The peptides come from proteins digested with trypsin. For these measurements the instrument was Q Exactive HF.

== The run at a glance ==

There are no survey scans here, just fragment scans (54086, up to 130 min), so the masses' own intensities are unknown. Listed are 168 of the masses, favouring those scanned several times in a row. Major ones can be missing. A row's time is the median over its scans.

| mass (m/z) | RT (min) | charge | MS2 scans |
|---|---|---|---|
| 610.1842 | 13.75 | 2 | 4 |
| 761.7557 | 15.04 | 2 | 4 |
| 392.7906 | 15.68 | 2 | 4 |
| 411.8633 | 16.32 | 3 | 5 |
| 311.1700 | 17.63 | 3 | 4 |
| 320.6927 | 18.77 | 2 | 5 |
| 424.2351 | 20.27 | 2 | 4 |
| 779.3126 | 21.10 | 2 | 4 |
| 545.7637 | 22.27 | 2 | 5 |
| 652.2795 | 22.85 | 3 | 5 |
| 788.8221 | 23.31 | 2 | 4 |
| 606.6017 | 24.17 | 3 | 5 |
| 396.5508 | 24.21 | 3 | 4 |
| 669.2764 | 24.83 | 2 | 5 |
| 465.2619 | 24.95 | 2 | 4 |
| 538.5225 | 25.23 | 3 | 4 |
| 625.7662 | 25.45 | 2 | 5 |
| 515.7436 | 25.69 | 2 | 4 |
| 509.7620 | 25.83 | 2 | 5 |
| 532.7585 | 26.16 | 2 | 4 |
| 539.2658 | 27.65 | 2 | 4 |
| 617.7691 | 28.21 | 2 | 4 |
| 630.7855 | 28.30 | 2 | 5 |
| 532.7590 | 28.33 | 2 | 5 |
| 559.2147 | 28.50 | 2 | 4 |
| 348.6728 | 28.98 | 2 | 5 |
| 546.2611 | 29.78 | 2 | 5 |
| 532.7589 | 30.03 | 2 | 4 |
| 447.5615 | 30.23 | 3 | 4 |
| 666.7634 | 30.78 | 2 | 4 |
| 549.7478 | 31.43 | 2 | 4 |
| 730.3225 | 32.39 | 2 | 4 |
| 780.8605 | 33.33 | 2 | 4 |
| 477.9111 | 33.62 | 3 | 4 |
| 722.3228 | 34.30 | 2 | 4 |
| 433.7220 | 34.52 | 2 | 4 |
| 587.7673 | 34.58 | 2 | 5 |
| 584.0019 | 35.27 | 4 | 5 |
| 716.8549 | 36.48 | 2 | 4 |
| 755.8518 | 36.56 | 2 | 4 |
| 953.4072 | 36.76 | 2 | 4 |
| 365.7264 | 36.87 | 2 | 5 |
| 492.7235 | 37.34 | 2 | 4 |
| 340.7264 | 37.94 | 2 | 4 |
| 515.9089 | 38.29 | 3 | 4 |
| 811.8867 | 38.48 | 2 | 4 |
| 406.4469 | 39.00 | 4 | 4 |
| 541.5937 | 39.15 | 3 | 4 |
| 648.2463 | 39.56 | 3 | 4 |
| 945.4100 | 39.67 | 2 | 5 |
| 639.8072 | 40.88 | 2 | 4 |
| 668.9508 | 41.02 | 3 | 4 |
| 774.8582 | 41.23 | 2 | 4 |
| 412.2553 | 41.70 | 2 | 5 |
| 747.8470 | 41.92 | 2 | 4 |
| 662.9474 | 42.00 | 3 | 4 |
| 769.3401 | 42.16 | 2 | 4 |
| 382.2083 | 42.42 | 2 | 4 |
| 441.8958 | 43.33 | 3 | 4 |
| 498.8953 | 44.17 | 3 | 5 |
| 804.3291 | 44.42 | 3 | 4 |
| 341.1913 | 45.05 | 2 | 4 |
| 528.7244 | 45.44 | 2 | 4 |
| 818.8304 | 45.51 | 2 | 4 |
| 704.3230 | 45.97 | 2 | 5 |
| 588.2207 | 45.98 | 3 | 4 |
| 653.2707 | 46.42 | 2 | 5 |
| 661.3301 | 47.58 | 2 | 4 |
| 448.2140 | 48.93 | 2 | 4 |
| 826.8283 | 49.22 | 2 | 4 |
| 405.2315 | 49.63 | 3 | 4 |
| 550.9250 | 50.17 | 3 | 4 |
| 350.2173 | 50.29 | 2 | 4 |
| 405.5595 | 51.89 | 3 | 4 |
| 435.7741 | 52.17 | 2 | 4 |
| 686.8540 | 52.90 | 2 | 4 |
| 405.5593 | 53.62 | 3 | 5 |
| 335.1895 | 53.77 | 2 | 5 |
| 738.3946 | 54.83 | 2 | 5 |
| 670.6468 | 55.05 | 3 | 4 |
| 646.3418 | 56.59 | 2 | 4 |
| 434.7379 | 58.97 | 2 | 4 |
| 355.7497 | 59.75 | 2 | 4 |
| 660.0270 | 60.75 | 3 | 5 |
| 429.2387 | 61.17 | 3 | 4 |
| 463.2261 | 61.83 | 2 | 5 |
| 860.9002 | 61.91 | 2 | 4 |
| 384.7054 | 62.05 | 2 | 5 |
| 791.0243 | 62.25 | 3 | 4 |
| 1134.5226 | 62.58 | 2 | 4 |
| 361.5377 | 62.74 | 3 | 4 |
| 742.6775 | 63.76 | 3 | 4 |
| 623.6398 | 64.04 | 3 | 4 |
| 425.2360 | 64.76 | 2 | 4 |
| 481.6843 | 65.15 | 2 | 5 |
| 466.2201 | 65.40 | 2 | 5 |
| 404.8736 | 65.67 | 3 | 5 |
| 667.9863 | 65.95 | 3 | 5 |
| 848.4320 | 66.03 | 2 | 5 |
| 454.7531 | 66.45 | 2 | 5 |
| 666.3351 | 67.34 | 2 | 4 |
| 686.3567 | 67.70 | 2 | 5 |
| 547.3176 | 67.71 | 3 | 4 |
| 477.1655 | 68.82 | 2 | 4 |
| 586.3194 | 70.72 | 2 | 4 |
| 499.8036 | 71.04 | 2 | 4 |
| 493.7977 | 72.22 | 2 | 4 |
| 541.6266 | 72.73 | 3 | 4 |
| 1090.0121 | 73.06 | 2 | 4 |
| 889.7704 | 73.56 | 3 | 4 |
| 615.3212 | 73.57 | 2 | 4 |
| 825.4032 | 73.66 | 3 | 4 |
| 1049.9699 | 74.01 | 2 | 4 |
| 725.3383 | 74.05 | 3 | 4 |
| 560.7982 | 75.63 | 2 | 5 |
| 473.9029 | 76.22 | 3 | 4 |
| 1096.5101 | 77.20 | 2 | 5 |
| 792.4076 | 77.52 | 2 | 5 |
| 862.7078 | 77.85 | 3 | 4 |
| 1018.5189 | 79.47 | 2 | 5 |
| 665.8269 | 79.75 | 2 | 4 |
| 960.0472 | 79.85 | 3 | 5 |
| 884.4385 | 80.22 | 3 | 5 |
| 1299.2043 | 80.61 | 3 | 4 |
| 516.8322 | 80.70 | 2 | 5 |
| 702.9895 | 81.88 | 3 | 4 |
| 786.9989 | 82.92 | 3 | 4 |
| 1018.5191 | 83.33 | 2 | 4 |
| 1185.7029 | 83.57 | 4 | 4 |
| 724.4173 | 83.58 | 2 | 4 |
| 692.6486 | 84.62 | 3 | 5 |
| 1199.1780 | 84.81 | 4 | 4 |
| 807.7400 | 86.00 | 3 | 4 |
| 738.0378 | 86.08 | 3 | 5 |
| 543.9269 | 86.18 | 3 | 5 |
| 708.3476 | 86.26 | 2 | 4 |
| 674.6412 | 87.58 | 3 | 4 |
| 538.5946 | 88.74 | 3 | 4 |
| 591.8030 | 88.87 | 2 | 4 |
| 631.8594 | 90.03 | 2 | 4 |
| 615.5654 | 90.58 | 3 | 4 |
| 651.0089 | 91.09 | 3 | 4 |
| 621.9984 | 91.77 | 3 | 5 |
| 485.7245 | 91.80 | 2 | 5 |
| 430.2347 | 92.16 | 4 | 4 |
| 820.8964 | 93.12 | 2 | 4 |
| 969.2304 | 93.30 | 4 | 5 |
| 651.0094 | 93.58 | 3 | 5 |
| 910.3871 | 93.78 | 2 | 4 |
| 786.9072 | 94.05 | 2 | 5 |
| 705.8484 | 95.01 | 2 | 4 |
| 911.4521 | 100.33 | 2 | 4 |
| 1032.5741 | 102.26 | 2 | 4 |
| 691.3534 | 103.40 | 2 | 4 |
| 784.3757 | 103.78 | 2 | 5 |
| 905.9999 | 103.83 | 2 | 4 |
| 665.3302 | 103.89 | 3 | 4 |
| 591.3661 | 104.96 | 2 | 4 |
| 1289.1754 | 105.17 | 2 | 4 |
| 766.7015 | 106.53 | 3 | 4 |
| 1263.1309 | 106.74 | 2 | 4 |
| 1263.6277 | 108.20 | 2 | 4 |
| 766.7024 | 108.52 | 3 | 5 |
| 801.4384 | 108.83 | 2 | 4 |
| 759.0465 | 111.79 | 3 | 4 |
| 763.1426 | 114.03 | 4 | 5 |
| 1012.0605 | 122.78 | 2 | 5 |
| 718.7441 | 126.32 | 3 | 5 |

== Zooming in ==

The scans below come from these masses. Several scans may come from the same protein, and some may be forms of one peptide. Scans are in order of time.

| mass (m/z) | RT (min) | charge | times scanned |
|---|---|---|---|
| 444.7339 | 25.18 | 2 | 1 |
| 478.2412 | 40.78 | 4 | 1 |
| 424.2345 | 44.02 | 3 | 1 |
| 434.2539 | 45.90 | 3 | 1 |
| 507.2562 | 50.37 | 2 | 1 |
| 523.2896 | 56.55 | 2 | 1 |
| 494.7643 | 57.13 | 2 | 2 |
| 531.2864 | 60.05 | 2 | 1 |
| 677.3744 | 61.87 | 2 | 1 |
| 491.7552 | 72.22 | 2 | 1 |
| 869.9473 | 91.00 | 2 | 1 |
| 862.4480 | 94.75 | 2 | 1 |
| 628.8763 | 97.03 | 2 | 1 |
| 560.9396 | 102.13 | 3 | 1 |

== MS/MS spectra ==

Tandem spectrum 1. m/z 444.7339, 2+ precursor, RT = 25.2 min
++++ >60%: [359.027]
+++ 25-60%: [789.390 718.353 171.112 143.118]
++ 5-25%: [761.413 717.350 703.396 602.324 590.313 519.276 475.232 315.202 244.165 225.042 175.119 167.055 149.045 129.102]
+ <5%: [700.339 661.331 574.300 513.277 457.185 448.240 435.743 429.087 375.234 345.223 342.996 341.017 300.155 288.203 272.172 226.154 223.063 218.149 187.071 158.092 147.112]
Peak annotations: 147.112 -> y1 +K, 244.165 -> y2 +P, 315.202 -> y3 +A, 475.232 -> y4 +C(+57.02), 574.300 -> y5 +V, 661.331 -> y6 +S, 718.353 -> y7 +G, 789.390 -> y8 +A, 171.112 -> b2 +VA, 129.102 -> y1-H2O, 226.154 -> y2-H2O, 700.339 -> y7-H2O, 143.118 -> a2
Sequence: VAGSVC(+57.02)APK
Conf.: 75%

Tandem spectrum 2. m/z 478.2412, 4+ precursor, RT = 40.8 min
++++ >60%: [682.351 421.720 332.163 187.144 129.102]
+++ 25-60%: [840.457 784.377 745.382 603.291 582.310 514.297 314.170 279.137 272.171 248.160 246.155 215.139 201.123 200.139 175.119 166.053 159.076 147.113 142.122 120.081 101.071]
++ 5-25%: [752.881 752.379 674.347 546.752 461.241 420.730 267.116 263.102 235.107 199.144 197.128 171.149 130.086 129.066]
Peak annotations: 147.113 -> y1 +K, 248.160 -> y2 +T, 840.457 -> y7, 420.730 -> y7++, 582.310 -> y10++ +SHV, 682.351 -> y12++ +AE, 784.377 -> y14++ +GM(+15.99), 215.139 -> b2 +IT, 129.102 -> y1-H2O, 130.086 -> y1-NH3, 752.379 -> y14-CH4SO++, 197.128 -> b2-H2O, 187.144 -> a2, 101.071 -> Imm-Q, 752.881 -> y14-CH4SO++ isotope
Sequence: ITGAGM(+15.99)AESHVHDVQITK
Conf.: 90%

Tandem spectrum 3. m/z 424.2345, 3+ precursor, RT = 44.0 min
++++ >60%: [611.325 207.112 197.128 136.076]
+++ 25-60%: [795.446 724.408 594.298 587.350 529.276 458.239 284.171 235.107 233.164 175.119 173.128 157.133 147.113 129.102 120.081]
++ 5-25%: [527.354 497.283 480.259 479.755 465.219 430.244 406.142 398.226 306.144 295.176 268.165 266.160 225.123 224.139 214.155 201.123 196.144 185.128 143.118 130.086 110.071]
Peak annotations: 147.113 -> y1 +K, 284.171 -> y2 +H, 497.283 -> y4 +NV, 611.325 -> y5 +N, 724.408 -> y6 +I, 795.446 -> y7 +A, 398.226 -> y7++, 479.755 -> y8++ +Y, 129.102 -> y1-H2O, 130.086 -> y1-NH3, 266.160 -> y2-H2O, 480.259 -> y4-NH3, 594.298 -> y5-NH3, 224.139 -> b2-H2O, 225.123 -> b2-NH3, 295.176 -> b3-H2O, 458.239 -> b4-H2O, 529.276 -> b5-H2O, 214.155 -> a2, 157.133 -> internal LA-CO, 185.128 -> internal LA, 207.112 -> internal AY-CO, 235.107 -> internal AY, 306.144 -> internal AYA, 465.219 -> internal NNVH, 110.071 -> Imm-H, 136.076 -> Imm-Y
Sequence: QLAYAINNVHK
Conf.: 99%

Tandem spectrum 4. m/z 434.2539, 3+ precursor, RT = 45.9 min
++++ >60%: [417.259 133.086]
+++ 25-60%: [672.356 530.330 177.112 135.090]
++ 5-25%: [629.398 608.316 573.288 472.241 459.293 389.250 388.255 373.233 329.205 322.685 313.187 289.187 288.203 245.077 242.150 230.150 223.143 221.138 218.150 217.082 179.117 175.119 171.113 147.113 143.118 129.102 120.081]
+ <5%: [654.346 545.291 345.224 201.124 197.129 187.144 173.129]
Peak annotations: 147.113 -> y1 +K, 218.150 -> y2 +A, 289.187 -> y3 +A, 388.255 -> y4 +V, 459.293 -> y5 +A, 230.150 -> y5++, 530.330 -> y6 +A, 629.398 -> y7 +V, 201.124 -> b2 +VT, 573.288 -> b5 +KED, 672.356 -> b6 +V, 129.102 -> y1-H2O, 654.346 -> b6-H2O, 173.129 -> a2, 545.291 -> a5, 242.150 -> internal VAA, 313.187 -> internal AAVA, 472.241 -> internal KEDV
Sequence: VTKEDVVAAVAAK
Conf.: 75%

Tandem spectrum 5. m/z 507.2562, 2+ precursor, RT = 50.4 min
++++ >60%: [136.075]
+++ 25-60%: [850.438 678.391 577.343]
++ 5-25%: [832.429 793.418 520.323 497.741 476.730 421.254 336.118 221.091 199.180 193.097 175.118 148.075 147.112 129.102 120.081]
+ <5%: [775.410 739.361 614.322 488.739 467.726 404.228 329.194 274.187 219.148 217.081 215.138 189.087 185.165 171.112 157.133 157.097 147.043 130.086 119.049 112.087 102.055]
Peak annotations: 175.118 -> y1 +R, 274.187 -> y2 +V, 421.254 -> y3 +F, 520.323 -> y4 +V, 577.343 -> y5 +G, 678.391 -> y6 +T, 793.418 -> y7 +D, 850.438 -> y8 +G, 221.091 -> b2 +YG, 336.118 -> b3 +D, 404.228 -> y3-NH3, 775.410 -> y7-H2O, 832.429 -> y8-H2O, 193.097 -> a2, 129.102 -> internal GV-CO, 157.097 -> internal GV, 189.087 -> internal DT-CO, 217.081 -> internal DT, 112.087 -> Imm-R-NH3, 120.081 -> Imm-F, 136.075 -> Imm-Y
Sequence: YGDTGVFVR
Conf.: 99%

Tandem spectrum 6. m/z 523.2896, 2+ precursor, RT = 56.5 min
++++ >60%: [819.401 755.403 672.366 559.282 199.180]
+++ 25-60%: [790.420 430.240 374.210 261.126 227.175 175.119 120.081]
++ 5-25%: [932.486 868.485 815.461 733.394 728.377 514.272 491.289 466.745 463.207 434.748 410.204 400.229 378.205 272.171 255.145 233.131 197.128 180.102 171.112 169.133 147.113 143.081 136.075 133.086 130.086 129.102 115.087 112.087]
Peak annotations: 175.119 -> y1 +R, 272.171 -> y2 +P, 430.240 -> y4 +GT, 559.282 -> y5 +E, 672.366 -> y6 +L, 819.401 -> y7 +M(+15.99), 410.204 -> y7++, 932.486 -> y8 +L, 466.745 -> y8++, 227.175 -> b2 +IL, 374.210 -> b3 +M(+15.99), 255.145 -> y2-NH3, 755.403 -> y7-CH4SO, 378.205 -> y7-CH4SO++, 868.485 -> y8-CH4SO, 434.748 -> y8-CH4SO++, 199.180 -> a2, 491.289 -> prec-CH4SO++, 233.131 -> internal LM(+15.99)-CO, 261.126 -> internal LM(+15.99), 112.087 -> Imm-R-NH3
Sequence: ILM(+15.99)LEGTPR
Conf.: 99%

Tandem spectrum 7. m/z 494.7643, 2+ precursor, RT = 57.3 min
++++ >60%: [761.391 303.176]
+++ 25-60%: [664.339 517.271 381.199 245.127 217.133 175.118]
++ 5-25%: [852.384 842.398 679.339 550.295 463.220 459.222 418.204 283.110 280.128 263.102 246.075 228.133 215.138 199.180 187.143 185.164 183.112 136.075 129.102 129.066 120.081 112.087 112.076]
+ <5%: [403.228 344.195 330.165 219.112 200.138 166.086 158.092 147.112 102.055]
Peak annotations: 175.118 -> y1 +R, 303.176 -> y2 +Q, 418.204 -> y3 +D, 517.271 -> y4 +V, 664.339 -> y5 +F, 761.391 -> y6 +P, 381.199 -> y6++, 129.066 -> b2 +AG, 228.133 -> b3 +V, 158.092 -> y1-NH3, 200.138 -> a3, 217.133 -> internal PF-CO, 245.127 -> internal PF, 344.195 -> internal VPF, 459.222 -> internal PFVD, 112.087 -> Imm-R-NH3, 120.081 -> Imm-F
Sequence: AGVPFVDQR
Conf.: 99%

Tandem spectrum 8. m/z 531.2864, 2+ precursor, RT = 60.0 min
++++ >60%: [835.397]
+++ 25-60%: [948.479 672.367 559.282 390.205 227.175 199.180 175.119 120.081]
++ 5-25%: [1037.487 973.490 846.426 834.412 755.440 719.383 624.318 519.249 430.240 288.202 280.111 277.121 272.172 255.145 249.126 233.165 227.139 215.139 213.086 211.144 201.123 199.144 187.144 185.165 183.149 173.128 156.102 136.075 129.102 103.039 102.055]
Compared with scan 6, the neutral mass is about 15.99 Da heavier. The peaks in common include that scan's b2, y1, y2, y4, y5 and y6. Moved by the same mass: that scan's b3 to 390.205, y7 to 835.397, y8 to 948.479.
Peak annotations: 175.119 -> y1 +R, 272.172 -> y2 +P, 430.240 -> y4 +GT, 559.282 -> y5 +E, 672.367 -> y6 +L, 835.397 -> y7 +M(+31.99), 948.479 -> y8 +L, 227.175 -> b2 +IL, 390.205 -> b3 +M(+31.99), 255.145 -> y2-NH3, 199.180 -> a2, 249.126 -> internal LM(+31.99)-CO, 277.121 -> internal LM(+31.99), 519.249 -> internal LM(+31.99)LE, 102.055 -> Imm-E
Sequence: ILM(+31.99)LEGTPR
Conf.: 90%

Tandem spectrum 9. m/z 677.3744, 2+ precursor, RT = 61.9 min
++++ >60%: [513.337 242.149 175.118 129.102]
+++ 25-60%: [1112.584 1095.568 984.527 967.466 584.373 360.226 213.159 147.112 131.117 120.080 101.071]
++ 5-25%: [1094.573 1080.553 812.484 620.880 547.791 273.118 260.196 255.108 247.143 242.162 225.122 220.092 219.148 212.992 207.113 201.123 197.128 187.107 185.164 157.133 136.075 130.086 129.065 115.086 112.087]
Peak annotations: 147.112 -> y1 +K, 260.196 -> y2 +L, 513.337 -> y5 +PGV, 584.373 -> y6 +A, 812.484 -> y8 +DL, 984.527 -> y10 +GD, 1112.584 -> y11 +Q, 242.149 -> b2 +LQ, 129.102 -> y1-H2O, 130.086 -> y1-NH3, 1094.573 -> y11-H2O, 1095.568 -> y11-NH3, 547.791 -> y11-H2O++, 225.122 -> b2-NH3, 185.164 -> internal VL-CO, 213.159 -> internal VL, 101.071 -> Imm-Q
Sequence: LQQGDDLAPGVLK
Conf.: 95%

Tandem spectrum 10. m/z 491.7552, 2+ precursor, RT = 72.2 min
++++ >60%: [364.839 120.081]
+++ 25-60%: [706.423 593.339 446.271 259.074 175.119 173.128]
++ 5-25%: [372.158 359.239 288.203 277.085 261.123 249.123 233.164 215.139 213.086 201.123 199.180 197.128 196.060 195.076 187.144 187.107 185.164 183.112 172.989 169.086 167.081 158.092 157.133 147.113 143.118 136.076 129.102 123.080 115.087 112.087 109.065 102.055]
Peak annotations: 175.119 -> y1 +R, 288.203 -> y2 +L, 359.239 -> y3 +A, 446.271 -> y4 +S, 593.339 -> y5 +F, 706.423 -> y6 +L, 277.085 -> b2 +EM(+15.99), 158.092 -> y1-NH3, 213.086 -> b2-CH4SO, 259.074 -> b2-H2O, 372.158 -> b3-H2O, 102.055 -> a1, 112.087 -> Imm-R-NH3, 120.081 -> Imm-F
Sequence: EM(+15.99)LFSALR
Conf.: 99%

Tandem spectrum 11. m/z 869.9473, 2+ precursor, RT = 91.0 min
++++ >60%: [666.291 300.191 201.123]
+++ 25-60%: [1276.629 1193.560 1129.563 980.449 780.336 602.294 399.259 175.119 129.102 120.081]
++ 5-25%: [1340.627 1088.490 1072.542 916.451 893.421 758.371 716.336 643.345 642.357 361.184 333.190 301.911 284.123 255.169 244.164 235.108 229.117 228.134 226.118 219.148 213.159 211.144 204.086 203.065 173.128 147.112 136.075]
Peak annotations: 147.112 -> y1 +K, 666.291 -> y5, 780.336 -> y6 +N, 893.421 -> y7 +I, 980.449 -> y8 +S, 1193.560 -> y11 +GGV, 1340.627 -> y12 +F, 201.123 -> b2 +SL, 300.191 -> b3 +V, 399.259 -> b4 +V, 129.102 -> y1-H2O, 602.294 -> y5-CH4SO, 716.336 -> y6-CH4SO, 916.451 -> y8-CH4SO, 1072.542 -> y10-CH4SO, 1129.563 -> y11-CH4SO, 1276.629 -> y12-CH4SO, 642.357 -> b7-H2O, 173.128 -> a2, 213.159 -> internal LV, 226.118 -> internal PQ, 228.134 -> internal IN, 361.184 -> internal VFGG, 120.081 -> Imm-F
Sequence: SLVVFGGVSINPQM(+15.99)M(+15.99)K
Conf.: 99%

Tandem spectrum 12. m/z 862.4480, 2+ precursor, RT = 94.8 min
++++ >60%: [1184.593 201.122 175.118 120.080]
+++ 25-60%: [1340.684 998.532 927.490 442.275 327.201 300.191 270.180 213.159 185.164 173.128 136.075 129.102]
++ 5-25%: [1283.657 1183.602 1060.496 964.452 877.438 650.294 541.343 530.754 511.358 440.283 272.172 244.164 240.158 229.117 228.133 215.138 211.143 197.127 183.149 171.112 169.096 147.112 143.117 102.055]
Peak annotations: 147.112 -> y1 +K, 650.294 -> y5, 964.452 -> y8 +SIN, 201.122 -> b2 +SL, 300.191 -> b3 +V, 129.102 -> y1-H2O, 173.128 -> a2, 120.080 -> Imm-F
Sequence: SLVVFGGVSINPQMM(+15.99)K at M+1
Conf.: 35%
Could also be: SLVVFGGVSINPQM(+15.99)MK at M+1, probability 30%
The site of the modification is ambiguous.

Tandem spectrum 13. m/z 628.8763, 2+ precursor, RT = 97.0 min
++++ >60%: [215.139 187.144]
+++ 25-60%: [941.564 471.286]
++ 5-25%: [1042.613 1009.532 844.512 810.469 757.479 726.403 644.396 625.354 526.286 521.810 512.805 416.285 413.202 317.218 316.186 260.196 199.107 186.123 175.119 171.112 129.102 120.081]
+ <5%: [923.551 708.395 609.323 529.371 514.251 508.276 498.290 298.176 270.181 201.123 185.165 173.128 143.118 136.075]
Peak annotations: 260.196 -> y2 +KI, 317.218 -> y3 +G, 416.285 -> y4 +V, 529.371 -> y5 +L, 644.396 -> y6 +D, 757.479 -> y7 +L, 844.512 -> y8 +S, 941.564 -> y9 +P, 471.286 -> y9++, 1042.613 -> y10 +T, 521.810 -> y10++, 215.139 -> b2 +TI, 316.186 -> b3 +T, 923.551 -> y9-H2O, 512.805 -> y10-H2O++, 298.176 -> b3-H2O, 187.144 -> a2, 171.112 -> internal TP-CO, 173.128 -> internal SL-CO, 186.123 -> internal GK, 199.107 -> internal TP, 201.123 -> internal SL, 270.181 -> internal LVG, 413.202 -> internal PSLD, 526.286 -> internal PSLDL, 625.354 -> internal PSLDLV
Sequence: TITPSLDLVGKI
Conf.: 99%

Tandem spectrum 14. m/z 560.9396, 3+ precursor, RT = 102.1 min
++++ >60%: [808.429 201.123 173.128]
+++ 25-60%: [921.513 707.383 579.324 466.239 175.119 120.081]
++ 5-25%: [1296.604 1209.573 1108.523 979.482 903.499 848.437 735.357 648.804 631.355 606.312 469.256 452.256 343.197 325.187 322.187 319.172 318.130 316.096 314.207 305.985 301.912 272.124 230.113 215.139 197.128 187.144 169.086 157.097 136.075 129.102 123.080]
Peak annotations: 175.119 -> y1 +R, 322.187 -> y2 +F, 469.256 -> y3 +F, 606.312 -> y4 +H, 735.357 -> y5 +E, 848.437 -> y6 +I, 979.482 -> y7 +M, 1108.523 -> y8 +E, 1209.573 -> y9 +T, 1296.604 -> y10 +S, 648.804 -> y10++, 157.097 -> b2 +VG, 272.124 -> b3 +D, 129.102 -> a2, 318.130 -> internal STE, 120.081 -> Imm-F
Sequence: VGDLSTEMIEHFFR
Conf.: 99%

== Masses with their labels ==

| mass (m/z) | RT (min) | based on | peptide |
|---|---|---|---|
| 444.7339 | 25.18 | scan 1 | VAGSVC(+57.02)APK (uncertain) |
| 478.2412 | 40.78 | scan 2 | ITGAGM(+15.99)AESHVHDVQITK |
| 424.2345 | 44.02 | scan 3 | QLAYAINNVHK |
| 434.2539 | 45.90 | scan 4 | VTKEDVVAAVAAK (uncertain) |
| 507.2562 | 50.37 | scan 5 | YGDTGVFVR |
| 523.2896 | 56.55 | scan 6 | ILM(+15.99)LEGTPR |
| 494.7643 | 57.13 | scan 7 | AGVPFVDQR |
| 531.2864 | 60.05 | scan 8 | ILM(+31.99)LEGTPR |
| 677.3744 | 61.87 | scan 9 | LQQGDDLAPGVLK |
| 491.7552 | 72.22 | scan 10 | EM(+15.99)LFSALR |
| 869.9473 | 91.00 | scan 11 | SLVVFGGVSINPQM(+15.99)M(+15.99)K |
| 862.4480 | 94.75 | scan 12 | SLVVFGGVSINPQMM(+15.99)K at M+1 (only a guess) |
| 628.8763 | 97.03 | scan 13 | TITPSLDLVGKI |
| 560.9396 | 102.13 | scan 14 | VGDLSTEMIEHFFR |